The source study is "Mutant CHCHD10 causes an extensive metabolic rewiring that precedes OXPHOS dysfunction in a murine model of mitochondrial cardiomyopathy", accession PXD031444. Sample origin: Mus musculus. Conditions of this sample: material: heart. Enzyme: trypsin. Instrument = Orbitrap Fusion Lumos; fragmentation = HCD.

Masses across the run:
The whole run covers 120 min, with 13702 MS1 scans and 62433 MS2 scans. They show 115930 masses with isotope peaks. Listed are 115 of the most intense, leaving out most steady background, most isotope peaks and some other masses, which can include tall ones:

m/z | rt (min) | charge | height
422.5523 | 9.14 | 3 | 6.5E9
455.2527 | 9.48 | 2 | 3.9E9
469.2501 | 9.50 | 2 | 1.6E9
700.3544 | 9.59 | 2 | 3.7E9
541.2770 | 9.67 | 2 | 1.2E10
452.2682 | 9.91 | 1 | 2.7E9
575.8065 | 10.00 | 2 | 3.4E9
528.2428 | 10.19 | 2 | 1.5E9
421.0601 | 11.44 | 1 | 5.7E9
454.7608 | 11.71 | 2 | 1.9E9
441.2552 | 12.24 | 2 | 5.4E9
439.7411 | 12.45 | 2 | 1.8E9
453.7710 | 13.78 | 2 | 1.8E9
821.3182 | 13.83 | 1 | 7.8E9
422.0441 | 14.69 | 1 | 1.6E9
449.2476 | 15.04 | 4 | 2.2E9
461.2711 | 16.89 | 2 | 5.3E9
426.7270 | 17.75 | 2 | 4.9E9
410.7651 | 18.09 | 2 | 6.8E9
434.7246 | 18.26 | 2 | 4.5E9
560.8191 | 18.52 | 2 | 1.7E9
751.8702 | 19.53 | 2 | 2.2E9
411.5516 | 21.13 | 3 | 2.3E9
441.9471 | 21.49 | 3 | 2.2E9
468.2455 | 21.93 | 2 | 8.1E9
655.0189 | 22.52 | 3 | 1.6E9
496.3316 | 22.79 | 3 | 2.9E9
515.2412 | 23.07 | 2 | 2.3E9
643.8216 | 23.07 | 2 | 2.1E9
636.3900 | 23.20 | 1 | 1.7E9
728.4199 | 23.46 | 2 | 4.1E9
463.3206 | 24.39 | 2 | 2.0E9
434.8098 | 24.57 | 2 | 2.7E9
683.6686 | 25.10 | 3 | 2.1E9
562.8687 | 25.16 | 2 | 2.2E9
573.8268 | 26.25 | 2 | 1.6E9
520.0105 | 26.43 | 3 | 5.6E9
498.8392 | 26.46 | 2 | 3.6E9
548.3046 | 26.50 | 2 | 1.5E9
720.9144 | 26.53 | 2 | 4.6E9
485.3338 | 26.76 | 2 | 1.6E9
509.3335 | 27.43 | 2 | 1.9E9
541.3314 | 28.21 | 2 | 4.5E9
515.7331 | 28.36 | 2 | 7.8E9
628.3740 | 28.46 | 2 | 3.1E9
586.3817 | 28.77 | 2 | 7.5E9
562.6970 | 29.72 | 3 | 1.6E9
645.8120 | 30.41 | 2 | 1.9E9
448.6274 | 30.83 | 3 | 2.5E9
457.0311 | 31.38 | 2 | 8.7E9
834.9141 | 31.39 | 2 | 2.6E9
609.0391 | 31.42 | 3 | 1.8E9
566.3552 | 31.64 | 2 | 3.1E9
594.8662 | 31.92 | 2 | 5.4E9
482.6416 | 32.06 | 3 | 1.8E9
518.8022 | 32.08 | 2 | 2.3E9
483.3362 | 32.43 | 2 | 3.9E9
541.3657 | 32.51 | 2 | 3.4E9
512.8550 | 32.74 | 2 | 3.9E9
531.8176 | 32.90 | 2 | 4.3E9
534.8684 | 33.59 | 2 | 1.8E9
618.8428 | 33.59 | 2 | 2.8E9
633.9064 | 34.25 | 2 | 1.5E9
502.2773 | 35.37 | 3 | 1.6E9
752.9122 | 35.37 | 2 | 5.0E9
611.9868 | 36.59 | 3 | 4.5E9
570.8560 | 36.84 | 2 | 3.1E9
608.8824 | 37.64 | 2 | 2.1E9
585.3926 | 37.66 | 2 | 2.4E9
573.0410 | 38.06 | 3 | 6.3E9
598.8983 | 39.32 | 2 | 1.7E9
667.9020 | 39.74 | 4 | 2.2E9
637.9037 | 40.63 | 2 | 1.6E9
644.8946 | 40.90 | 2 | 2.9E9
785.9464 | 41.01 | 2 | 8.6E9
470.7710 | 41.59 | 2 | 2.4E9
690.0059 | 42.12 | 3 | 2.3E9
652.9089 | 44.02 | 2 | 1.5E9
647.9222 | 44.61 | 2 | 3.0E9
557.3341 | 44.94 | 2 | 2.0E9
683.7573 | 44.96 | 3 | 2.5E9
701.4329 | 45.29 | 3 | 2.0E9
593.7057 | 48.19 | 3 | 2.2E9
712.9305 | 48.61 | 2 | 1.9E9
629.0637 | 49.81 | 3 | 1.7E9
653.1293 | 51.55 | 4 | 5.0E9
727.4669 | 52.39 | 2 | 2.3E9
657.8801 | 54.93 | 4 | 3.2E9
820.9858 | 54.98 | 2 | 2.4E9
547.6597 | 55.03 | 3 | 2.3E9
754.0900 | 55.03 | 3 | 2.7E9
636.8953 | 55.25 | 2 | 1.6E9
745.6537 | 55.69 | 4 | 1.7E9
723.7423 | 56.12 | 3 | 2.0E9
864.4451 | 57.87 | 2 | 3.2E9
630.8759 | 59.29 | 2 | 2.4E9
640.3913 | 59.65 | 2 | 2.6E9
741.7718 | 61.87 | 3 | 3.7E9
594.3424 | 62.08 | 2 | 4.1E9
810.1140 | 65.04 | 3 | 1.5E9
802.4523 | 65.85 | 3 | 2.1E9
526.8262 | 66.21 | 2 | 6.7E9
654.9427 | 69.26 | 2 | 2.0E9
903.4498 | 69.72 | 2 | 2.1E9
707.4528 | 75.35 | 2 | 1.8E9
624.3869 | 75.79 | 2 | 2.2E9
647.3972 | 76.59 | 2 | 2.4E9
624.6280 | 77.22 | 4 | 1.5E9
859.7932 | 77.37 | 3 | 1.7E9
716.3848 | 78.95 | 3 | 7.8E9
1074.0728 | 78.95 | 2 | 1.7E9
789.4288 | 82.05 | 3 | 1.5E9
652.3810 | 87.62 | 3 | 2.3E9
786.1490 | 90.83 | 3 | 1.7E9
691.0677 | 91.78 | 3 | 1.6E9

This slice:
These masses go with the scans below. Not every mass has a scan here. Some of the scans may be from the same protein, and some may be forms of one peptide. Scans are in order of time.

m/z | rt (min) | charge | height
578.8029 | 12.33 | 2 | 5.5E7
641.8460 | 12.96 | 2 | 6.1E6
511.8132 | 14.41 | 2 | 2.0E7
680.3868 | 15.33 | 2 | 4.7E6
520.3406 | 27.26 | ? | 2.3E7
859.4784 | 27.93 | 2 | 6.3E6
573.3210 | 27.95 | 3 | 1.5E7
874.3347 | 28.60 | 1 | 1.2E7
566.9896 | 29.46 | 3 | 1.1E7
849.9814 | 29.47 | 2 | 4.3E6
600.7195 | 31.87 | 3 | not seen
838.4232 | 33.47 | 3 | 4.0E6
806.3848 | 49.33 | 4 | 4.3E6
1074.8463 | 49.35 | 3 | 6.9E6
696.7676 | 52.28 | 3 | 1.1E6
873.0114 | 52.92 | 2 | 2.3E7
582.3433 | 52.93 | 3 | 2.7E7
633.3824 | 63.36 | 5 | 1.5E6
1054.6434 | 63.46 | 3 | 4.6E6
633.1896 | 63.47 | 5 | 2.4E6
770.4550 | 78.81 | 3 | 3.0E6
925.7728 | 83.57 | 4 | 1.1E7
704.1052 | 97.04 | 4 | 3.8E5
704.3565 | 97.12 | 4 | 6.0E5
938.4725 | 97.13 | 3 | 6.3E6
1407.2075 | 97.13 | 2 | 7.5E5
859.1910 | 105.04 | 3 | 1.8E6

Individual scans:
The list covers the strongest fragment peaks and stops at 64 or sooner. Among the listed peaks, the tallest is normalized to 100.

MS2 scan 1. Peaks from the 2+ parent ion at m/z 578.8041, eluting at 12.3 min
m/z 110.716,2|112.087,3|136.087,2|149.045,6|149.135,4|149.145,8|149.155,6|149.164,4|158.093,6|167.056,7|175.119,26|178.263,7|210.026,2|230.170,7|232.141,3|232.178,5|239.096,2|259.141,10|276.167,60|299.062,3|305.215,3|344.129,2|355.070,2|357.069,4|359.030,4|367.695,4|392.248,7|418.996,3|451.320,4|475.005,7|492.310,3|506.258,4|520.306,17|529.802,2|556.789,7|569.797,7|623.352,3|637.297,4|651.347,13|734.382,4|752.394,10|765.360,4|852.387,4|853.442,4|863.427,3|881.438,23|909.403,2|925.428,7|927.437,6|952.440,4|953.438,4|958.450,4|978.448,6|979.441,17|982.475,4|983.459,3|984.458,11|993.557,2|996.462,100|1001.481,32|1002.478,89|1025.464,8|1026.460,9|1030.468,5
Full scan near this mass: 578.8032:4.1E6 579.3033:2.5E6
Annotated peaks: y1 (175.119), y2 (276.167), y4 (506.258), y5 (637.297), y6 (765.360), b1 (392.248), b2 (520.306), b3 (651.347), b4 (752.394), b5 (881.438), y1-17 (158.093), y2-17 (259.141), b4-18 (734.382), b5-18 (863.427), a2 (492.310), a3 (623.352), a5 (853.442), precursor-18(2+) (569.797), imm R-17 (112.087), intact tag (305.215)
Call: [TMTpro]-SQMTETR
Estimated confidence: almost certain
Protein: Titin (Ttn, A2ASS6)

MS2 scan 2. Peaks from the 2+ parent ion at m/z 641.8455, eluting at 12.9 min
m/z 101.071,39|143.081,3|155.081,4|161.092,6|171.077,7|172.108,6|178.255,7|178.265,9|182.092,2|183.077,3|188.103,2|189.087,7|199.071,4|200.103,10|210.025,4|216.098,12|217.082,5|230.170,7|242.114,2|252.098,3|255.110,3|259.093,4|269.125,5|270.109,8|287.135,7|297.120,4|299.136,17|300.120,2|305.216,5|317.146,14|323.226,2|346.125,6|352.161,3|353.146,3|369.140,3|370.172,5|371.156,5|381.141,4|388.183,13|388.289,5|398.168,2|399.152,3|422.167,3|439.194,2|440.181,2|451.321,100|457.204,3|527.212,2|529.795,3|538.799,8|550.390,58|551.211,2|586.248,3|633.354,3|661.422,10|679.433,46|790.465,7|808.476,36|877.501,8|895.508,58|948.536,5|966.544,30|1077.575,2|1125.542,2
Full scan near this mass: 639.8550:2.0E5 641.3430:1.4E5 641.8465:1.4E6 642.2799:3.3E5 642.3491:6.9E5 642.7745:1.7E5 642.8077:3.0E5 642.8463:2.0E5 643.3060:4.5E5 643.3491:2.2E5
Annotated peaks: y1 (451.321), y2 (550.390), y3 (679.433), y4 (808.476), y5 (895.508), y6 (966.544), b2 (189.087), b3 (317.146), b4 (388.183), y3-18 (661.422), y4-18 (790.465), y5-18 (877.501), y6-18 (948.536), y7-17 (1077.575), y7-18(2+) (538.799), b2-18 (171.077), b3-18 (299.136), b3-17 (300.120), b4-18 (370.172), b4-17 (371.156), b5-18 (457.204), b6-18 (586.248), a2 (161.092), int. QA-28 (172.108), int. SQ-28 (188.103), int. SE-18 (199.071), int. QA (200.103), int. SQ (216.098), int. SE (217.082), int. EE (259.093), int. SQA-18 (269.125), int. SQA (287.135), int. SEE (346.125), imm Q (101.071), intact tag (305.216)
Call: TSQASEEVK[TMTpro]
Estimated confidence: almost certain
Protein: Titin (Ttn, A2ASS6)

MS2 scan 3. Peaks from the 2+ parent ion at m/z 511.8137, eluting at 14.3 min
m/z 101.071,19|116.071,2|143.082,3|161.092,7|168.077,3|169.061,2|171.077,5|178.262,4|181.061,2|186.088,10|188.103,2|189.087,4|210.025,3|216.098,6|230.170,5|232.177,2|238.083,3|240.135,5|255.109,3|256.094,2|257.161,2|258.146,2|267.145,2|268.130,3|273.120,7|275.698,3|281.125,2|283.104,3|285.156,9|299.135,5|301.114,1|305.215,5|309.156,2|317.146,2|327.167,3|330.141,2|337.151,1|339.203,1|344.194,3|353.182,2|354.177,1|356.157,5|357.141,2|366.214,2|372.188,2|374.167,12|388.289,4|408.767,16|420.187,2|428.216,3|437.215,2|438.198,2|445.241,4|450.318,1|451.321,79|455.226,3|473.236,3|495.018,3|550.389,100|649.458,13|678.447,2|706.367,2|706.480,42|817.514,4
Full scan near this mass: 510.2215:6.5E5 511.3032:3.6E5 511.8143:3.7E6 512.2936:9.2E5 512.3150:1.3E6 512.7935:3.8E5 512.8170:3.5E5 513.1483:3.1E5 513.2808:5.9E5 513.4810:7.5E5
Annotated peaks: y1 (451.321), y2 (550.389), y3 (649.458), y4 (706.480), b2 (189.087), b3 (317.146), b4 (374.167), b5 (473.236), y5-17 (817.514), b2-18 (171.077), b3-18 (299.135), b4-18 (356.157), b4-17 (357.141), b5-18 (455.226), a2 (161.092), a5 (445.241), int. QG (186.088), int. SQ-28 (188.103), int. SQ (216.098), int. SQG-18 (255.109), int. SQG (273.120), int. QGV (285.156), int. SQGV (372.188), imm Q (101.071), intact tag (305.215)
Call: TSQGVVK[TMTpro]
Estimated confidence: almost certain
Protein: Titin (Ttn, A2ASS6)

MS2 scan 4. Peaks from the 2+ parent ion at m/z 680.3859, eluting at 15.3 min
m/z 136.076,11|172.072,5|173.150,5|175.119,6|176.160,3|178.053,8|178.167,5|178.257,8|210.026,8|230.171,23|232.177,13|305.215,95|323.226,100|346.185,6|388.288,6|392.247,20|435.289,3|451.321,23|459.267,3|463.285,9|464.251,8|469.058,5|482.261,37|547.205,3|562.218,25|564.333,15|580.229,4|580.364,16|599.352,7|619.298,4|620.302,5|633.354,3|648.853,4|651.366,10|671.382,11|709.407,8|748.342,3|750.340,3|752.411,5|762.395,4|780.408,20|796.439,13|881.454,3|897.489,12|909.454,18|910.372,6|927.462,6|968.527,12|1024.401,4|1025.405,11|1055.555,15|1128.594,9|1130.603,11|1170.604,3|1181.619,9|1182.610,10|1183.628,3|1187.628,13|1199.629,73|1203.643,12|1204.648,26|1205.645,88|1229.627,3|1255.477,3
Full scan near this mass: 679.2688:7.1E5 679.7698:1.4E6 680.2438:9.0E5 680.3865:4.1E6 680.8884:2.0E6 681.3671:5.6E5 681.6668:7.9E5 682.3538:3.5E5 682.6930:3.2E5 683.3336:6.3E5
Annotated peaks: y1 (451.321), y2 (580.364), y3 (709.407), y4 (796.439), y5 (897.489), y6 (968.527), b1 (392.247), b2 (463.285), b3 (564.333), b4 (651.366), b5 (780.408), b6 (909.454), b4-18 (633.354), b5-18 (762.395), a2 (435.289), a5 (752.411), a6 (881.454), precursor-18(2+) (671.382), intact tag (305.215)
Call: [TMTpro]-SATSEEK[TMTpro]
Estimated confidence: almost certain
Protein: Titin (Ttn, A2ASS6) (or a close relative)

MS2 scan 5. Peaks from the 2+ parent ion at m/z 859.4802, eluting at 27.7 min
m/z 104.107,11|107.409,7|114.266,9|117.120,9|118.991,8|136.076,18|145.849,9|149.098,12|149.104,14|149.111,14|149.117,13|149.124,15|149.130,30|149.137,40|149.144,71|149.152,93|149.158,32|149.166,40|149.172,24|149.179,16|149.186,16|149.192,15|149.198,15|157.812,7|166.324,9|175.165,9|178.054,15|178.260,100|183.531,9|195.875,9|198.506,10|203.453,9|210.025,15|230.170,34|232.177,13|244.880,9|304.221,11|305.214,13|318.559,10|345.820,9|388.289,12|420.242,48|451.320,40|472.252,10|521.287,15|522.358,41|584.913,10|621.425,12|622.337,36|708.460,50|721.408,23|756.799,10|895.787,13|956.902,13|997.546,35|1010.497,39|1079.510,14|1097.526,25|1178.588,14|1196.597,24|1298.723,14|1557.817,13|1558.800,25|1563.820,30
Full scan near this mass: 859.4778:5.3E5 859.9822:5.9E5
Annotated peaks: y1 (451.320), y2 (522.358), y3 (621.425), y4 (708.460), y7 (997.546), y10 (1298.723), b1 (420.242), b2 (521.287), b3 (622.337), b4 (721.408), b7 (1010.497), b8 (1097.526), b9 (1196.597), b8-18 (1079.510), b9-18 (1178.588), intact tag (305.214)
Call: [TMTpro]-DTTVSSDSVAK[TMTpro]
Estimated confidence: almost certain
Protein: Titin (Ttn, A2ASS6)

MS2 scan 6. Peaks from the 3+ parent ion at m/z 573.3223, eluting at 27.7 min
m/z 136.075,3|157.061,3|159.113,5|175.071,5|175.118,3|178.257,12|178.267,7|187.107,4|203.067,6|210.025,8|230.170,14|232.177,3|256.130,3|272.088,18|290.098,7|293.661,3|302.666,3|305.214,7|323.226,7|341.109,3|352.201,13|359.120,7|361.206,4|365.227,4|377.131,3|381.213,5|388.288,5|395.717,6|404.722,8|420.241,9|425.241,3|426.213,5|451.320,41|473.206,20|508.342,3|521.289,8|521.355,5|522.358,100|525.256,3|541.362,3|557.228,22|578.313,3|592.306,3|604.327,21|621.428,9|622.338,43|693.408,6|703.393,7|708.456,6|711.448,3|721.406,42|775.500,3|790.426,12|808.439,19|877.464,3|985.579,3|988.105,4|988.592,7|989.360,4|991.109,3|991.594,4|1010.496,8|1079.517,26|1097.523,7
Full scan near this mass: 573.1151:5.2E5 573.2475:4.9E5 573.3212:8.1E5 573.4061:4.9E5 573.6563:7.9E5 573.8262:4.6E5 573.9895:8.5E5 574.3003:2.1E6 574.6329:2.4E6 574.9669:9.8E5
Same neutral mass as scan 5, in a different charge state and at about the same time. Recurring here: that scan's b3, b4, b7, b8, y1, y2, y3 and y4.
Annotated peaks: y1 (451.320), y2 (522.358), y3 (621.428), y4 (708.456), b1 (420.241), b2 (521.289), b3 (622.338), b4 (721.406), b5 (808.439), b7 (1010.496), b8 (1097.523), b3-18 (604.327), b4-18 (703.393), b5-18 (790.426), b6-18 (877.464), b8-18 (1079.517), a4 (693.408), int. SS-18 (157.061), int. VS-28 (159.113), int. SS (175.071), int. VS (187.107), int. SD (203.067), int. SSD-18 (272.088), int. SSD (290.098), int. SSDS (377.131), intact tag (305.214)
Call: [TMTpro]-DTTVSSDSVAK[TMTpro]
Estimated confidence: almost certain
Protein: Titin (Ttn, A2ASS6)

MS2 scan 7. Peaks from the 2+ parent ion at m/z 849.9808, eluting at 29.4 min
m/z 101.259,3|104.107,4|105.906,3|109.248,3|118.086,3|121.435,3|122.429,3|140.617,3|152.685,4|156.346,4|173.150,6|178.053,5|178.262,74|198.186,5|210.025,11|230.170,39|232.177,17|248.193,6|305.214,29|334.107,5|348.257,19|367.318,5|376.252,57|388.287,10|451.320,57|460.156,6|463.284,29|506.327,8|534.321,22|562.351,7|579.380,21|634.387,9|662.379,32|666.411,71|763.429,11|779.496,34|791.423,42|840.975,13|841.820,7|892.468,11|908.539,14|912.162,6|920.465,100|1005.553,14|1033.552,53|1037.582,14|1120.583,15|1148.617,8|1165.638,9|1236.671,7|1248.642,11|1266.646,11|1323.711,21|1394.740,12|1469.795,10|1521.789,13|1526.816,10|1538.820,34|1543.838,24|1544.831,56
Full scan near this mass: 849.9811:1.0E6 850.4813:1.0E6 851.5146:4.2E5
Annotated peaks: y1 (451.320), y2 (579.380), y3 (666.411), y4 (779.496), y5 (908.539), y6 (1037.582), y7 (1165.638), y8 (1236.671), y9 (1323.711), b1 (376.252), b2 (463.284), b3 (534.321), b4 (662.379), b5 (791.423), b6 (920.465), b7 (1033.552), b8 (1120.583), b9 (1248.642), y2-17 (562.351), y7-17 (1148.617), a1 (348.257), a3 (506.327), a4 (634.387), a5 (763.429), a6 (892.468), a7 (1005.553), precursor-18(2+) (840.975), intact tag (305.214)
Call: [TMTpro]-ASAQEEISQK[TMTpro]
Estimated confidence: almost certain
Protein: Titin (Ttn, A2ASS6)

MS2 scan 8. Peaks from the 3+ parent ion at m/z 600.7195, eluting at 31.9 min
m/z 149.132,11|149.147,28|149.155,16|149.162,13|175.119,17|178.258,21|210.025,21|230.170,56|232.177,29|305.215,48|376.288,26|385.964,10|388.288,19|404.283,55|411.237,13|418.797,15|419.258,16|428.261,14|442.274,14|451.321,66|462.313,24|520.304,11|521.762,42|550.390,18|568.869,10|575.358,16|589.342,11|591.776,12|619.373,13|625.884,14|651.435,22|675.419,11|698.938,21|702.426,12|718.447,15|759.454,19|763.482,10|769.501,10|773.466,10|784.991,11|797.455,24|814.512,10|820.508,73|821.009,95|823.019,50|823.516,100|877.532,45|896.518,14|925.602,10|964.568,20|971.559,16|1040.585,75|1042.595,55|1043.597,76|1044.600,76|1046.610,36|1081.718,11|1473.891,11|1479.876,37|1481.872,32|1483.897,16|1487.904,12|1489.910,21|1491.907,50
Annotated peaks: y1 (451.321), y2 (550.390), y3 (651.435), y5 (877.532), y6 (964.568), y7(2+) (698.938), b1 (404.283), b2(2+) (418.797), b3(2+) (462.313), b5(2+) (575.358), b6(2+) (625.884), b7(2+) (675.419), a1 (376.288), intact tag (305.215)
Call: [TMTpro]-VK[TMTpro]SPETVK[TMTpro]
Estimated confidence: almost certain
Protein: Titin (Ttn, A2ASS6)
Likely co-fragmented peptide: [TMTpro]-HFLAPGVR (2+, m/z 600.86): y1 (175.119), y4 (428.261), b2 (589.342), b3 (702.426), y7 (759.454), b4 (773.466)

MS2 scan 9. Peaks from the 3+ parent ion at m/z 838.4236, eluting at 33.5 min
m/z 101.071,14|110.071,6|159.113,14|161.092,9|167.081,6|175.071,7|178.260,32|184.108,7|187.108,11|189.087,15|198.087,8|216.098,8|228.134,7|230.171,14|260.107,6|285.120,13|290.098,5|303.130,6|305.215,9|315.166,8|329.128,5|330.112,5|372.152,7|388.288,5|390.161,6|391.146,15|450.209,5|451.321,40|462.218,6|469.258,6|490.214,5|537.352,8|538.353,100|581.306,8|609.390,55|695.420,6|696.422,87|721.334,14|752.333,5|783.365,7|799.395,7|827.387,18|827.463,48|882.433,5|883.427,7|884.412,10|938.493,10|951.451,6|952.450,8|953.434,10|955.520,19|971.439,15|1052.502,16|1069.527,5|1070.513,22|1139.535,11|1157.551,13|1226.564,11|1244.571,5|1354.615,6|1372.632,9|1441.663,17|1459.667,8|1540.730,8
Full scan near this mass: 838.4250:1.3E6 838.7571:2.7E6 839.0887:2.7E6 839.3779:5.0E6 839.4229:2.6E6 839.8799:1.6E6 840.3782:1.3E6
Annotated peaks: y1 (451.321), y2 (538.353), y3 (609.390), y4 (696.422), y5 (827.463), y6 (955.520), b2 (189.087), b4 (391.146), b5 (490.214), b8 (827.387), b9 (884.412), b10 (971.439), b11 (1070.513), b12 (1157.551), b13 (1244.571), b14 (1372.632), b15 (1459.667), y6-17 (938.493), y6-18(2+) (469.258), b10-18 (953.434), b11-18 (1052.502), b12-18 (1139.535), b13-18 (1226.564), b14-18 (1354.615), b15-18 (1441.663), b15-18(2+) (721.334), b16-18 (1540.730), a2 (161.092), a5 (462.218), a8 (799.395), int. VS-28 (159.113), int. SS (175.071), int. VS (187.108), int. SQ-18 (198.087), int. SQ (216.098), int. VQ (228.134), int. QM (260.107), int. SSQ-18 (285.120), int. SSD (290.098), int. SSQ (303.130), int. QSV (315.166), int. SSQS (390.161), imm Q (101.071), imm H (110.071), intact tag (305.215)
Call: TSSDVSLHGSVSSQSVQMSASK[TMTpro]
Estimated confidence: almost certain
Protein: Titin (Ttn, A2ASS6)

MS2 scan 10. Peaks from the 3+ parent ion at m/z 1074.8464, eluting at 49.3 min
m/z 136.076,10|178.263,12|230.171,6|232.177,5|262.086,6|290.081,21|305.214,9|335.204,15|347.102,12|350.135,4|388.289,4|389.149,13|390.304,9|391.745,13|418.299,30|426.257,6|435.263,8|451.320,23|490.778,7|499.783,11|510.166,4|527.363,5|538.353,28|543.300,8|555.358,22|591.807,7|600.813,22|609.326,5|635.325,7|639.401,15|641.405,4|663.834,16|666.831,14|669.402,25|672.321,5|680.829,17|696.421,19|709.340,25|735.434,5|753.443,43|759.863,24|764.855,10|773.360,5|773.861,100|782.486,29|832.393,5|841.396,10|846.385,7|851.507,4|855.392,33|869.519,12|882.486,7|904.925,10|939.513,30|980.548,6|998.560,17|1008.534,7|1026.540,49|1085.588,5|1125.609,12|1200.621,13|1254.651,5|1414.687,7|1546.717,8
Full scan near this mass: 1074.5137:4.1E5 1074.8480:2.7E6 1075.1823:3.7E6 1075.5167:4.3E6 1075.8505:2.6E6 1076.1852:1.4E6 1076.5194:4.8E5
Annotated peaks: y1 (451.320), y2 (538.353), y3 (639.401), y4 (696.421), y5 (753.443), y6 (882.486), y7 (939.513), y8 (1026.540), y9 (1125.609), y10 (1254.651), y11 (1414.687), b1 (418.299), b2 (555.358), b3 (669.402), b3(2+) (335.204), b4 (782.486), b4(2+) (391.745), b5 (869.519), b5(2+) (435.263), b6 (998.560), b6(2+) (499.783), b7 (1085.588), b7(2+) (543.300), b8 (1200.621), b8(2+) (600.813), b9(2+) (680.829), b10(2+) (709.340), b11 (1546.717), b11(2+) (773.861), b12(2+) (855.392), b13(2+) (904.925), y5-18 (735.434), y8-18 (1008.534), b5-18 (851.507), b5-18(2+) (426.257), b6-18 (980.548), b6-18(2+) (490.778), b8-18(2+) (591.807), b9-17(2+) (672.321), b11-18(2+) (764.855), b12-18(2+) (846.385), a1 (390.304), a2 (527.363), a3 (641.405), int. C[Carbamidomethyl]E-28 (262.086), int. C[Carbamidomethyl]E (290.081), int. C[Carbamidomethyl]GE (347.102), int. GEY (350.135), int. VC[Carbamidomethyl]E (389.149), int. C[Carbamidomethyl]GEY (510.166), imm Y (136.076), intact tag (305.214)
Call: [TMTpro]-IHNLSESDC[Carbamidomethyl]GEYVC[Carbamidomethyl]EVSGEGGTSK[TMTpro]
Estimated confidence: almost certain
Protein: Titin (Ttn, A2ASS6)

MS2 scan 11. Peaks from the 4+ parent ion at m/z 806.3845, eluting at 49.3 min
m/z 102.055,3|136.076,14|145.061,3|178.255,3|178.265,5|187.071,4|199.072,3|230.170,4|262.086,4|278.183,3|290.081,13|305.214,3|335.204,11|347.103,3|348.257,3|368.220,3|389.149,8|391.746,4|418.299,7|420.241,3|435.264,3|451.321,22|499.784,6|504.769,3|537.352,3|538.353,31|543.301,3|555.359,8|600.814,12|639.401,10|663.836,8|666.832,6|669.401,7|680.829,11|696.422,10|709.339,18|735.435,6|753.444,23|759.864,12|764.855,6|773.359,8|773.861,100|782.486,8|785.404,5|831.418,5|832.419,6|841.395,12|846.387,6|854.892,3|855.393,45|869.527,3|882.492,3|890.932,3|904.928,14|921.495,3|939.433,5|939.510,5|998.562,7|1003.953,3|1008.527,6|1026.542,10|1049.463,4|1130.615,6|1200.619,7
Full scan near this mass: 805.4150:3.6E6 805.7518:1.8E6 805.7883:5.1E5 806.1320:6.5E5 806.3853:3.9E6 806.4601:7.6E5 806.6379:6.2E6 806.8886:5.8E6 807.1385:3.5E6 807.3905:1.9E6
The same neutral mass as scan 10, in a different charge state and at about the same time. Recurring here: scan 10's y1, y2, y3, y4, y5, y6, y7 and y8.
Annotated peaks: y1 (451.321), y2 (538.353), y3 (639.401), y4 (696.422), y5 (753.444), y6 (882.492), y7 (939.510), y8 (1026.542), b1 (418.299), b2 (555.359), b2(2+) (278.183), b3 (669.401), b3(2+) (335.204), b4 (782.486), b4(2+) (391.746), b5(2+) (435.264), b6 (998.562), b6(2+) (499.784), b7(2+) (543.301), b8 (1200.619), b8(2+) (600.814), b9(2+) (680.829), b10(2+) (709.339), b11(2+) (773.861), b12(2+) (855.393), b13(2+) (904.928), b15(2+) (1049.463), y5-18 (735.435), y5-18(2+) (368.220), y7-18 (921.495), y8-18 (1008.527), y8-18(2+) (504.769), b2-18 (537.352), b11-18(2+) (764.855), b12-18(2+) (846.387), int. SG (145.061), int. GE (187.071), int. C[Carbamidomethyl]E-28 (262.086), int. C[Carbamidomethyl]E (290.081), int. C[Carbamidomethyl]GE (347.103), int. VC[Carbamidomethyl]E (389.149), imm E (102.055), imm Y (136.076), intact tag (305.214)
Call: [TMTpro]-IHNLSESDC[Carbamidomethyl]GEYVC[Carbamidomethyl]EVSGEGGTSK[TMTpro]
Estimated confidence: almost certain
Protein: Titin (Ttn, A2ASS6)

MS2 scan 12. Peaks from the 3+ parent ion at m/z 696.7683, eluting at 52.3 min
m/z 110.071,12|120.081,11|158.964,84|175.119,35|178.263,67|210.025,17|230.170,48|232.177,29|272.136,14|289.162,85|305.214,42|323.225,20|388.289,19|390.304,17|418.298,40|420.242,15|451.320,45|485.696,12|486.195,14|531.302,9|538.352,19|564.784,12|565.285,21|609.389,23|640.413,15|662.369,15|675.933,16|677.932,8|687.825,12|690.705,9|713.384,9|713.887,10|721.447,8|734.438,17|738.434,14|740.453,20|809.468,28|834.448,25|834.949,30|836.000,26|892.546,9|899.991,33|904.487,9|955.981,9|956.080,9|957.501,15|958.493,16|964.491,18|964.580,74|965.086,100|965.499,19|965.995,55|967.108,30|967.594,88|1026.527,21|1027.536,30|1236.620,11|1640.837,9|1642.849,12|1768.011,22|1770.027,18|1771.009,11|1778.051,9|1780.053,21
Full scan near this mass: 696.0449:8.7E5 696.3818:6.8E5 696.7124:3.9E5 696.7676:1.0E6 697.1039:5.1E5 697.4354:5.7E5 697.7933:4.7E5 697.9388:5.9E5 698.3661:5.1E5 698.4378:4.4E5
Annotated peaks: y1 (451.320), y2 (538.352), y3 (609.389), y4 (738.434), y5 (809.468), y7(2+) (677.932), y8(2+) (721.447), y10(2+) (836.000), b1 (418.298), b4 (734.438), b6(2+) (640.413), b7(2+) (675.933), b8(2+) (740.453), a1 (390.304), intact tag (305.214)
Call: [TMTpro]-ITQSLK[TMTpro]AEASK[TMTpro]
Estimated confidence: almost certain
Protein: Titin (Ttn, A2ASS6)

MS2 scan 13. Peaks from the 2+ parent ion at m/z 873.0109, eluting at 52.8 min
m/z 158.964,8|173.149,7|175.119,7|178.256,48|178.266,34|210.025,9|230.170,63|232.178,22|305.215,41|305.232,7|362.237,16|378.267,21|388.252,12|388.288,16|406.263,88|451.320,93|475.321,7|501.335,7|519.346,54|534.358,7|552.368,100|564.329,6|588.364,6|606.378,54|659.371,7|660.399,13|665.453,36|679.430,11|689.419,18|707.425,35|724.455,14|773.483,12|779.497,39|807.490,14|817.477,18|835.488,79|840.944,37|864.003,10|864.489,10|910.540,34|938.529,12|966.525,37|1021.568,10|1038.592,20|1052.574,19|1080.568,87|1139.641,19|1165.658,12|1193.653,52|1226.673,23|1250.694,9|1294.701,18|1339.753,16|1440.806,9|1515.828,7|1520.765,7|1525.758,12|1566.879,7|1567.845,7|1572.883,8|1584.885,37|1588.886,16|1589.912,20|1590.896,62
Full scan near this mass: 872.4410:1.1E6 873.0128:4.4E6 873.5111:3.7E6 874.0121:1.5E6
Annotated peaks: y1 (451.320), y2 (552.368), y3 (665.453), y4 (779.497), y5 (910.540), y6 (1038.592), y7 (1139.641), y8 (1226.673), y9 (1339.753), b1 (406.263), b2 (519.346), b3 (606.378), b4 (707.425), b5 (835.488), b6 (966.525), b7 (1080.568), b8 (1193.653), b9 (1294.701), y2-18 (534.358), y6-17 (1021.568), b2-18 (501.335), b3-18 (588.364), b4-18 (689.419), b5-18 (817.477), a1 (378.267), a4 (679.430), a5 (807.490), a6 (938.529), a7 (1052.574), a8 (1165.658), precursor-18(2+) (864.003), precursor-17(2+) (864.489), intact tag (305.215)
Call: [TMTpro]-TLSTQMNITK[TMTpro]
Estimated confidence: almost certain
Protein: Titin (Ttn, A2ASS6)

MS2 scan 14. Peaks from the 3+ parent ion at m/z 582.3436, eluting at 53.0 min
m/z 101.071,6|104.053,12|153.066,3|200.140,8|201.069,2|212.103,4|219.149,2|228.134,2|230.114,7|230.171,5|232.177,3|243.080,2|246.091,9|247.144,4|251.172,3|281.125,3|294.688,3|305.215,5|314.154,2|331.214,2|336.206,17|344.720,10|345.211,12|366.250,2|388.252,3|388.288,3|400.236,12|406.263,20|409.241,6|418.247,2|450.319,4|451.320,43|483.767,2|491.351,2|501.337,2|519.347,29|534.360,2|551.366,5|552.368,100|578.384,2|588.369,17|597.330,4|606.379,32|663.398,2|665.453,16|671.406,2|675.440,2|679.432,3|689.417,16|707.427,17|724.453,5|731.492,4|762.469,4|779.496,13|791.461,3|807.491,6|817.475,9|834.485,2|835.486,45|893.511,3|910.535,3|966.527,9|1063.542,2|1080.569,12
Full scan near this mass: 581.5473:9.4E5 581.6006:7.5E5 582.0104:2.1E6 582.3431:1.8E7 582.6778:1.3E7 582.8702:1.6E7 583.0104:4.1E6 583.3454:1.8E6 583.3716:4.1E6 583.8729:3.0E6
Same neutral mass as scan 13, at another charge and at about the same time. The peaks in common include that scan's b5, b6, b7, y1, y2, y3, y4 and y5.
Annotated peaks: y1 (451.320), y2 (552.368), y3 (665.453), y4 (779.496), y5 (910.535), b1 (406.263), b2 (519.347), b3 (606.379), b4 (707.427), b5 (835.486), b6 (966.527), b7 (1080.569), y2-18 (534.360), y4-17 (762.469), y5-17 (893.511), b2-18 (501.337), b3-18 (588.369), b4-18 (689.417), b5-18 (817.475), b7-17 (1063.542), a2 (491.351), a3 (578.384), a4 (679.432), a5 (807.491), int. NI-28 (200.140), int. TQ-18 (212.103), int. NI (228.134), int. TQ (230.114), int. MN (246.091), imm Q (101.071), imm M (104.053), intact tag (305.215)
Call: [TMTpro]-TLSTQMNITK[TMTpro]
Estimated confidence: almost certain
Protein: Titin (Ttn, A2ASS6)

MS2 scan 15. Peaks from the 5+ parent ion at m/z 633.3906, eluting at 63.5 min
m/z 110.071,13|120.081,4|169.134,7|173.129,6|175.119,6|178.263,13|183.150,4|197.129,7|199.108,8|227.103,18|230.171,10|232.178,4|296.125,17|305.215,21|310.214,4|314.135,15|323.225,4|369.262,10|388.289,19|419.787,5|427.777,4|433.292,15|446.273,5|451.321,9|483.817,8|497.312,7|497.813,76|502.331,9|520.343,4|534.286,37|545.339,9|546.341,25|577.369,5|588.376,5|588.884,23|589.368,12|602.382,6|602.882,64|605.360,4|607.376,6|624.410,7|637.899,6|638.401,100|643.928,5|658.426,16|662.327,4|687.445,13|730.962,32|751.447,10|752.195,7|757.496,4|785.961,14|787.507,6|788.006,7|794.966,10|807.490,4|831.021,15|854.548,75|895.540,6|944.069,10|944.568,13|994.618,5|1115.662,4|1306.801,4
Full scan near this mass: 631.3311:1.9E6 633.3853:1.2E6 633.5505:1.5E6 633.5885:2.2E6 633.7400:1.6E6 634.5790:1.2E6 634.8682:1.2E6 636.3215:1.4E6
Annotated peaks: y1 (175.119), y4 (446.273), y5 (545.339), y6 (658.426), y7 (757.496), y8 (854.548), y8(2+) (427.777), y9(2+) (643.928), y10(2+) (687.445), y11(2+) (730.962), y12(2+) (787.507), y13(2+) (831.021), y14(2+) (895.540), y15(2+) (944.069), b1(2+) (369.262), b2(2+) (433.292), b3 (994.618), b3(2+) (497.813), b4(2+) (546.341), b5(2+) (602.882), b6(2+) (638.401), b8(2+) (751.447), b9(2+) (794.966), b9-18(2+) (785.961), int. PV-28 (169.134), int. PV (197.129), int. EP-28 (199.108), int. EP (227.103), int. PES-18 (296.125), int. PVI (310.214), int. PES (314.135), int. SK[TMTpro]-18 (502.331), int. SK[TMTpro] (520.343), int. SSK[TMTpro]-18 (589.368), int. SSK[TMTpro] (607.376), intact tag (305.215), y12(2+) M+1 (788.006), y15(2+) M+1 (944.568)
Call: [TMTpro]-K[TMTpro]QEPIAPESISSK[TMTpro]PVIVTGLR with an M+1 precursor
Estimated confidence: almost certain
Protein: Titin (Ttn, A2ASS6)

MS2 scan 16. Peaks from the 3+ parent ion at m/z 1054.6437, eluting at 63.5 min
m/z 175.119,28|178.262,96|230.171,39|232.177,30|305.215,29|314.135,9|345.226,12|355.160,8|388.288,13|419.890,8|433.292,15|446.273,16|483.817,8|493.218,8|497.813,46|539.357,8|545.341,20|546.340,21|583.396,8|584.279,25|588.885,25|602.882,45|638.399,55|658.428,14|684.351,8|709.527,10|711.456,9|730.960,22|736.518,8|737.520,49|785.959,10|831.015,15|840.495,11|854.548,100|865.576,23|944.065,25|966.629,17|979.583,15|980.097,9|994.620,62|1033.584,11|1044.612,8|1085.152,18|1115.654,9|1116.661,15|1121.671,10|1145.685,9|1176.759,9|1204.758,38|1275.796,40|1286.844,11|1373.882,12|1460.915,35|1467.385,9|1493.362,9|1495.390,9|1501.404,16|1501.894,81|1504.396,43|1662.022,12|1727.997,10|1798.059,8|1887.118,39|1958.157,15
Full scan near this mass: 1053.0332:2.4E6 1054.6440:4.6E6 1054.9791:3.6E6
Annotated peaks: y1 (175.119), y3 (345.226), y4 (446.273), y5 (545.341), y6 (658.428), y8 (854.548), y9 (1286.844), y10 (1373.882), y11 (1460.915), y11(2+) (730.960), y13(2+) (831.015), y15 (1887.118), y15(2+) (944.065), y16 (1958.157), y16(2+) (979.583), b1 (737.520), b2 (865.576), b2(2+) (433.292), b3 (994.620), b3(2+) (497.813), b4(2+) (546.340), b5 (1204.758), b5(2+) (602.882), b6 (1275.796), b6(2+) (638.399), b8 (1501.894), b9-18(2+) (785.959), b13-18(2+) (1145.685), a1 (709.527), a3 (966.629), a5 (1176.759), int. PES (314.135), int. QEP (355.160), intact tag (305.215)
Call: [TMTpro]-K[TMTpro]QEPIAPESISSK[TMTpro]PVIVTGLR
Estimated confidence: almost certain
Protein: Titin (Ttn, A2ASS6)

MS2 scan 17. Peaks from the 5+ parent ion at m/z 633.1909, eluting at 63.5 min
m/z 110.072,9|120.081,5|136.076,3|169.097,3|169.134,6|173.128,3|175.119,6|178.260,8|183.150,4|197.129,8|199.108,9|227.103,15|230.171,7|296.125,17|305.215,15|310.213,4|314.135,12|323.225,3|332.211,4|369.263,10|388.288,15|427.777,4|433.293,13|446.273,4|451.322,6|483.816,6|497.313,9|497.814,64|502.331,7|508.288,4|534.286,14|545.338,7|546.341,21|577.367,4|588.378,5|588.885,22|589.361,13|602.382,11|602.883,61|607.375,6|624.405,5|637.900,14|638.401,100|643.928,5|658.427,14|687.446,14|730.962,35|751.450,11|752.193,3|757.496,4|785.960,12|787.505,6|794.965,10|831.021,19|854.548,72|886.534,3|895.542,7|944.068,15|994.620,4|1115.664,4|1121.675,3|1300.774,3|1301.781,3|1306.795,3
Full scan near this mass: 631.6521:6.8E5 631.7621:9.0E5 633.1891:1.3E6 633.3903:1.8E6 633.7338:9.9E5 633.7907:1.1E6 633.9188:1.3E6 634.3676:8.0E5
The same neutral mass as scan 16, in a different charge state and at about the same time. The peaks in common include scan 16's y1, y4, y5, y6, y8, y11(2+), y13(2+) and y15(2+).
Annotated peaks: y1 (175.119), y4 (446.273), y5 (545.338), y6 (658.427), y7 (757.496), y8 (854.548), y8(2+) (427.777), y9(2+) (643.928), y10(2+) (687.446), y11(2+) (730.962), y12(2+) (787.505), y13(2+) (831.021), y14(2+) (895.542), y15(2+) (944.068), b1(2+) (369.263), b2(2+) (433.293), b3 (994.620), b3(2+) (497.814), b4(2+) (546.341), b5(2+) (602.883), b6(2+) (638.401), b8(2+) (751.450), b9(2+) (794.965), y14-18(2+) (886.534), b9-18(2+) (785.960), b16-17(2+) (1300.774), int. AP (169.097), int. PV-28 (169.134), int. PV (197.129), int. EP-28 (199.108), int. EP (227.103), int. PES-18 (296.125), int. PVI (310.213), int. PES (314.135), int. SSK[TMTpro]-18 (589.361), int. SSK[TMTpro] (607.375), intact tag (305.215)
Call: [TMTpro]-K[TMTpro]QEPIAPESISSK[TMTpro]PVIVTGLR
Estimated confidence: almost certain
Protein: Titin (Ttn, A2ASS6)

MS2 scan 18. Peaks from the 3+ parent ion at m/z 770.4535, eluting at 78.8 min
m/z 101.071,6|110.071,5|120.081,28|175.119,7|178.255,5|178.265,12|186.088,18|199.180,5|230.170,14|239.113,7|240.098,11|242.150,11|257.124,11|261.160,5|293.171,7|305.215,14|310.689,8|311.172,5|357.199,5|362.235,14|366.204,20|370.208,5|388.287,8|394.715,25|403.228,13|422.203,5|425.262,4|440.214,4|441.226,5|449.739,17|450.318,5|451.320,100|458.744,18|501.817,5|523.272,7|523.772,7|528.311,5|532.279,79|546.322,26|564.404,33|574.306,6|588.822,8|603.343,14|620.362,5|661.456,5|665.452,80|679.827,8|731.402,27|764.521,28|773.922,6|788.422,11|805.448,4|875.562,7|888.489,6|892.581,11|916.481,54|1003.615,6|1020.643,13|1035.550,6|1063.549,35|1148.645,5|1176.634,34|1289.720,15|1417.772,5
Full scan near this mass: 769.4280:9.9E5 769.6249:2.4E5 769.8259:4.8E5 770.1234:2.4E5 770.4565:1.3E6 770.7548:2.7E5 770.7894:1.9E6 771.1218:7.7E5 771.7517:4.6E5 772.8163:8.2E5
Annotated peaks: y1 (451.320), y2 (564.404), y3 (665.452), y4 (764.521), y5 (892.581), y6 (1020.643), b1 (362.235), b3 (546.322), b4 (603.343), b5 (731.402), b6 (788.422), b7 (916.481), b8 (1063.549), b9 (1176.634), b10 (1289.720), b11 (1417.772), y6-17 (1003.615), y6-18(2+) (501.817), b3-18 (528.311), a7 (888.489), a8 (1035.550), a9 (1148.645), int. GQ (186.088), int. IQ (242.150), int. QQ (257.124), int. FL (261.160), int. IQQ (370.208), imm Q (101.071), imm F (120.081), intact tag (305.215)
Call: [TMTpro]-GPSGQGQFLIQQVTLK[TMTpro]
Estimated confidence: almost certain
Protein: Mannosyl-oligosaccharide glucosidase (Mogs, Q80UM7)

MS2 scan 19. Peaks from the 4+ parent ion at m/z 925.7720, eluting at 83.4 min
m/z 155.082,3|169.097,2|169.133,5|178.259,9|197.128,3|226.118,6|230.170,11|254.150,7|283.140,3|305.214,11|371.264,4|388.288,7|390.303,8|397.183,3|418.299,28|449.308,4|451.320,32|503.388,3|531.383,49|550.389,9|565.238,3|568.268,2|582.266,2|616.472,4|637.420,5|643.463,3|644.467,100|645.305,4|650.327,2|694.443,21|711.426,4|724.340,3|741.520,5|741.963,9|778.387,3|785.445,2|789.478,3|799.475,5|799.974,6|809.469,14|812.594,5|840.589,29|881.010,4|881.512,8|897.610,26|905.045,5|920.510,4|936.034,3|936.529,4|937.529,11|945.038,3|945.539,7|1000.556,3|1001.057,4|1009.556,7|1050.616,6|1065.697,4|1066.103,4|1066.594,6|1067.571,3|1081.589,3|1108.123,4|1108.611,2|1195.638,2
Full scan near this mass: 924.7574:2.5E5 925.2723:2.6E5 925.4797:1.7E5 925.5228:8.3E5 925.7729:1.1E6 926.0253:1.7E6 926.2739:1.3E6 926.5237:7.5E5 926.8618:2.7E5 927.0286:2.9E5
Annotated peaks: y1 (451.320), y2 (550.389), y3 (637.420), y4 (694.443), y5 (809.469), y6 (937.529), y7 (1050.616), y8(2+) (741.963), y9(2+) (799.475), y10(2+) (881.010), y11(2+) (945.038), y12(2+) (1009.556), y13(2+) (1066.103), b1 (418.299), b2 (531.383), b3 (644.467), b4 (741.520), b5 (840.589), b6 (897.610), b8 (1065.697), y6-17 (920.510), y11-18(2+) (936.034), y11-17(2+) (936.529), y12-18(2+) (1000.556), a1 (390.303), a2 (503.388), a3 (616.472), a5 (812.594), int. GP (155.082), int. PA (169.097), int. PV-28 (169.133), int. PV (197.128), int. GPA (226.118), int. PVG (254.150), int. GPAG (283.140), int. PAGGN (397.183), int. DK[TMTpro]LQ (789.478), intact tag (305.214), y9(2+) M+1 (799.974), y10(2+) M+1 (881.512), y11(2+) M+1 (945.539), y12-18(2+) M+1 (1001.057)
Call: [TMTpro]-LILPVGPAGGNQM[Oxidation]LEQYDK[TMTpro]LQDGSVK[TMTpro] with an M+1 precursor
Estimated confidence: highly likely
Protein: Protein-L-isoaspartate(D-aspartate) O-methyltransferase (Pcmt1, P23506)

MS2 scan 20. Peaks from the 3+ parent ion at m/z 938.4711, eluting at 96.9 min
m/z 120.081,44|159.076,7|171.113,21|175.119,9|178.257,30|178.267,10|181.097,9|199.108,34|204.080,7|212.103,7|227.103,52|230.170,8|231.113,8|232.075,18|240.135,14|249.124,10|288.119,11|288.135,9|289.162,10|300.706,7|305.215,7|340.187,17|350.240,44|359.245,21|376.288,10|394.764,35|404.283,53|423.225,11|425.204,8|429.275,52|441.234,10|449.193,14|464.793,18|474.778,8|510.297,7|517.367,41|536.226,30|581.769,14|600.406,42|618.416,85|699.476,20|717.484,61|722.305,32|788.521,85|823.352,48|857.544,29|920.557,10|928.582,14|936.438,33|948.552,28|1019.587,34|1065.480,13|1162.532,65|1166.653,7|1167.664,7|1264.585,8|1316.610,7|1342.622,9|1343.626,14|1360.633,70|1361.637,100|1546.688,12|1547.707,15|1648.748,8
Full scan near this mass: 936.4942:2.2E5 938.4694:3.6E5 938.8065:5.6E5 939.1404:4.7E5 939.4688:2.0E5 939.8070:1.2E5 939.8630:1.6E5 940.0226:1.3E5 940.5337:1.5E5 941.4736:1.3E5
Annotated peaks: y1 (175.119), y3 (289.162), y4 (449.193), y5 (536.226), y6 (722.305), y7 (823.352), y8 (936.438), y9 (1065.480), y10 (1162.532), y10(2+) (581.769), y12 (1360.633), y14 (1546.688), b1 (404.283), b2 (517.367), b3 (618.416), b4 (717.484), b5 (788.521), b6 (948.552), b7 (1019.587), b8 (1166.653), y12-18 (1342.622), b3-18 (600.406), b4-18 (699.476), a1 (376.288), a6 (920.557), int. TG (159.076), int. VA (171.113), int. PT-18 (181.097), int. PT (199.108), int. AC[Carbamidomethyl]-28 (204.080), int. EP (227.103), int. FT-18 (231.113), int. AC[Carbamidomethyl] (232.075), int. FT (249.124), int. TGE (288.119), int. TW (288.135), int. PEI (340.187), int. EPTP (425.204), int. TPEI (441.234), imm F (120.081), intact tag (305.215), b8 M+1 (1167.664), y12-18 M+1 (1343.626), y12 M+1 (1361.637)
Call: [TMTpro]-VLTVAC[Carbamidomethyl]AFTGEPTPEITWSC[Carbamidomethyl]GGR
Estimated confidence: almost certain
Protein: Titin (Ttn, A2ASS6)

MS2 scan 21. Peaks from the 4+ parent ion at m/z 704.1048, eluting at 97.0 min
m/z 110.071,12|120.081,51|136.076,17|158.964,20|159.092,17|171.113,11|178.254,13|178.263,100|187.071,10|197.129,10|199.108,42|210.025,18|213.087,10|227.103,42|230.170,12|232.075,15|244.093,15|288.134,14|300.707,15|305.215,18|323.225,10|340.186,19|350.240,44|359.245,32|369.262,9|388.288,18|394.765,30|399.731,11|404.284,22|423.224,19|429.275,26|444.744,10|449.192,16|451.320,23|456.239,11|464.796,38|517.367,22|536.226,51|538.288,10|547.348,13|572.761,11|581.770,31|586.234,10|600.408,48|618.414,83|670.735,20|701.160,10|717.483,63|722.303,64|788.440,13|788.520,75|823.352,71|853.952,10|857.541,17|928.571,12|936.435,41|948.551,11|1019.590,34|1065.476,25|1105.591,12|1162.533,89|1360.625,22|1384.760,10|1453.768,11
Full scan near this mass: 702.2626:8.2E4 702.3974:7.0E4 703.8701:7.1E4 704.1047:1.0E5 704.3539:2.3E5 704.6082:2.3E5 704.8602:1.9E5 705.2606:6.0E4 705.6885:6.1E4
The same neutral mass as scan 20, in a different charge state and at about the same time. The peaks in common include scan 20's y5, y6, y7, y8, y9, y10, y10(2+) and y12.
Annotated peaks: y4 (449.192), y5 (536.226), y6 (722.303), y7 (823.352), y8 (936.435), y9 (1065.476), y10 (1162.533), y10(2+) (581.770), y12 (1360.625), b1 (404.284), b2 (517.367), b3 (618.414), b4 (717.483), b5 (788.520), b6 (948.551), b7 (1019.590), b11 (1453.768), y10-18(2+) (572.761), b3-18 (600.408), int. VA (171.113), int. GE (187.071), int. PT (199.108), int. EP (227.103), int. AC[Carbamidomethyl] (232.075), int. TW (288.134), int. PEI (340.186), int. PTPEI (538.288), imm F (120.081), imm W (159.092), intact tag (305.215)
Call: [TMTpro]-VLTVAC[Carbamidomethyl]AFTGEPTPEITWSC[Carbamidomethyl]GGR
Estimated confidence: almost certain
Protein: Titin (Ttn, A2ASS6)

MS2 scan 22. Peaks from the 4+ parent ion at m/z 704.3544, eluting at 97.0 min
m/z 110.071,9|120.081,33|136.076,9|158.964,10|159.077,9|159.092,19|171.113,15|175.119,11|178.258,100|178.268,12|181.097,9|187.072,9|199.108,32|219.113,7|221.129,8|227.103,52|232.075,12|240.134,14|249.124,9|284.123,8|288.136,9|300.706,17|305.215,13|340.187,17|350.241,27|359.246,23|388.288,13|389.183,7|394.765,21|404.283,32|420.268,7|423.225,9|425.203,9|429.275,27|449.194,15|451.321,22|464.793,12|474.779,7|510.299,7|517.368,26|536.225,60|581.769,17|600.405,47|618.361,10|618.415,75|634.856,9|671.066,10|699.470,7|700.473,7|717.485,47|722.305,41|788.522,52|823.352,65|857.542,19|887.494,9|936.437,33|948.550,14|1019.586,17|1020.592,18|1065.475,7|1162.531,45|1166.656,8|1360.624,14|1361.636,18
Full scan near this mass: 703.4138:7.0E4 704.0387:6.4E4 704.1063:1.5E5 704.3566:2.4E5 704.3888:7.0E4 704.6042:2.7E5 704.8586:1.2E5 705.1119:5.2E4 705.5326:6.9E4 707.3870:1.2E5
Annotated peaks: y1 (175.119), y4 (449.194), y5 (536.225), y6 (722.305), y7 (823.352), y8 (936.437), y9 (1065.475), y10 (1162.531), y10(2+) (581.769), y12 (1360.624), b1 (404.283), b2 (517.368), b3 (618.415), b4 (717.485), b5 (788.522), b6 (948.550), b7 (1019.586), b8 (1166.656), b3-18 (600.405), b4-18 (699.470), int. TG (159.077), int. VA (171.113), int. PT-18 (181.097), int. GE (187.072), int. PT (199.108), int. AF (219.113), int. FT-28 (221.129), int. EP (227.103), int. AC[Carbamidomethyl] (232.075), int. FT (249.124), int. GEP (284.123), int. TW (288.136), int. PEI (340.187), int. EPTP (425.203), imm F (120.081), imm W (159.092), intact tag (305.215), b4-18 M+1 (700.473), b7 M+1 (1020.592), y12 M+1 (1361.636)
Call: [TMTpro]-VLTVAC[Carbamidomethyl]AFTGEPTPEITWSC[Carbamidomethyl]GGR with an M+1 precursor
Estimated confidence: almost certain
Protein: Titin (Ttn, A2ASS6)

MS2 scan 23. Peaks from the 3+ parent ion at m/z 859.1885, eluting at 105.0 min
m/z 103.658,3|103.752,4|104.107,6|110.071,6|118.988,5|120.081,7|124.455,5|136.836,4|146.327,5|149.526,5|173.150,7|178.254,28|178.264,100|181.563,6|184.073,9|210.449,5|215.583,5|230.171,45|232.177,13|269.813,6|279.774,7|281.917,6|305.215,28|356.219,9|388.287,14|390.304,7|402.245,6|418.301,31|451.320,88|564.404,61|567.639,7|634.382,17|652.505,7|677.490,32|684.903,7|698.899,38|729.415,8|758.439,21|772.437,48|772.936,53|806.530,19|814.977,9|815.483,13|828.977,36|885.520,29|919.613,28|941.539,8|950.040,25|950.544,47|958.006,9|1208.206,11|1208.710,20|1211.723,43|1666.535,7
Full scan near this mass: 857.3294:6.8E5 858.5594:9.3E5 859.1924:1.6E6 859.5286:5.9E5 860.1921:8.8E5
Annotated peaks: y1 (451.320), y2 (564.404), y3 (677.490), y4 (806.530), y5 (919.613), b1 (418.301), b6(2+) (634.382), b7(2+) (698.899), b8(2+) (772.437), b9(2+) (828.977), b10(2+) (885.520), b11(2+) (950.040), b11-17(2+) (941.539), a1 (390.304), int. ILE (356.219), imm F (120.081), intact tag (305.215), b8(2+) M+1 (772.936), b11(2+) M+1 (950.544)
Call: [TMTpro]-LSSNK[TMTpro]EEFILEILK[TMTpro]
Estimated confidence: almost certain
Protein: Titin (Ttn, A2ASS6)

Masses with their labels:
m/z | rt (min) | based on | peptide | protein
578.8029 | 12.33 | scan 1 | [TMTpro]-SQMTETR | Ttn
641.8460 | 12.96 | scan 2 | TSQASEEVK[TMTpro] | Ttn
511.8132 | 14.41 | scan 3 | TSQGVVK[TMTpro] | Ttn
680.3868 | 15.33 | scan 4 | [TMTpro]-SATSEEK[TMTpro] | Ttn (or a close relative)
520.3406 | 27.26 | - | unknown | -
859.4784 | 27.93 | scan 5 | [TMTpro]-DTTVSSDSVAK[TMTpro] | Ttn
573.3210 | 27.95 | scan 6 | [TMTpro]-DTTVSSDSVAK[TMTpro] | Ttn
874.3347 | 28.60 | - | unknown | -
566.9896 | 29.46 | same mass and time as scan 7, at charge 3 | [TMTpro]-ASAQEEISQK[TMTpro] | Ttn
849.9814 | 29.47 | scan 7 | [TMTpro]-ASAQEEISQK[TMTpro] | Ttn
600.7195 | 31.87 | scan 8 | [TMTpro]-VK[TMTpro]SPETVK[TMTpro] | Ttn
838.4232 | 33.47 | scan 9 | TSSDVSLHGSVSSQSVQMSASK[TMTpro] | Ttn
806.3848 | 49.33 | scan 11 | [TMTpro]-IHNLSESDC[Carbamidomethyl]GEYVC[Carbamidomethyl]EVSGEGGTSK[TMTpro] | Ttn
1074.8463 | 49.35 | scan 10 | [TMTpro]-IHNLSESDC[Carbamidomethyl]GEYVC[Carbamidomethyl]EVSGEGGTSK[TMTpro] | Ttn
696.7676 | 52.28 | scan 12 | [TMTpro]-ITQSLK[TMTpro]AEASK[TMTpro] | Ttn
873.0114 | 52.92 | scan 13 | [TMTpro]-TLSTQMNITK[TMTpro] | Ttn
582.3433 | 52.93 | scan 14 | [TMTpro]-TLSTQMNITK[TMTpro] | Ttn
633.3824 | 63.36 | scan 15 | [TMTpro]-K[TMTpro]QEPIAPESISSK[TMTpro]PVIVTGLR with an M+1 precursor | Ttn
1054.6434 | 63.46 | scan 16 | [TMTpro]-K[TMTpro]QEPIAPESISSK[TMTpro]PVIVTGLR | Ttn
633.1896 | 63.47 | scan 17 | [TMTpro]-K[TMTpro]QEPIAPESISSK[TMTpro]PVIVTGLR | Ttn
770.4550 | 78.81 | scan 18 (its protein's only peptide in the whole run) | [TMTpro]-GPSGQGQFLIQQVTLK[TMTpro] | Mogs (rests on one peptide)
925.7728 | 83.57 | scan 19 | [TMTpro]-LILPVGPAGGNQM[Oxidation]LEQYDK[TMTpro]LQDGSVK[TMTpro] with an M+1 precursor | Pcmt1
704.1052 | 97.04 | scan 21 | [TMTpro]-VLTVAC[Carbamidomethyl]AFTGEPTPEITWSC[Carbamidomethyl]GGR | Ttn
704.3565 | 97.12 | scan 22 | [TMTpro]-VLTVAC[Carbamidomethyl]AFTGEPTPEITWSC[Carbamidomethyl]GGR with an M+1 precursor | Ttn
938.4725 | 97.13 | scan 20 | [TMTpro]-VLTVAC[Carbamidomethyl]AFTGEPTPEITWSC[Carbamidomethyl]GGR | Ttn
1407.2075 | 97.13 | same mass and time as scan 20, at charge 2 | [TMTpro]-VLTVAC[Carbamidomethyl]AFTGEPTPEITWSC[Carbamidomethyl]GGR | Ttn
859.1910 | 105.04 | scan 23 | [TMTpro]-LSSNK[TMTpro]EEFILEILK[TMTpro] | Ttn

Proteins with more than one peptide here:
- Scans 1, 2, 3, 4, 5, 6, 7, 8, 9, 10, 11, 12, 13, 14, 15, 16, 17, 20, 21, 22 and 23: 14 peptides of Titin (Ttn, A2ASS6). These scans cover residues 34305-34311, 34327-34333, 34462-34469, 34509-34519, 34567-34590, 34628-34659, 34689-34702, 34755-34764, 34817-34825, 34832-34841, 34902-34908, 35027-35048 and 35134-35156 of its 35213 residues. 1 of the peptides could also come from a close relative.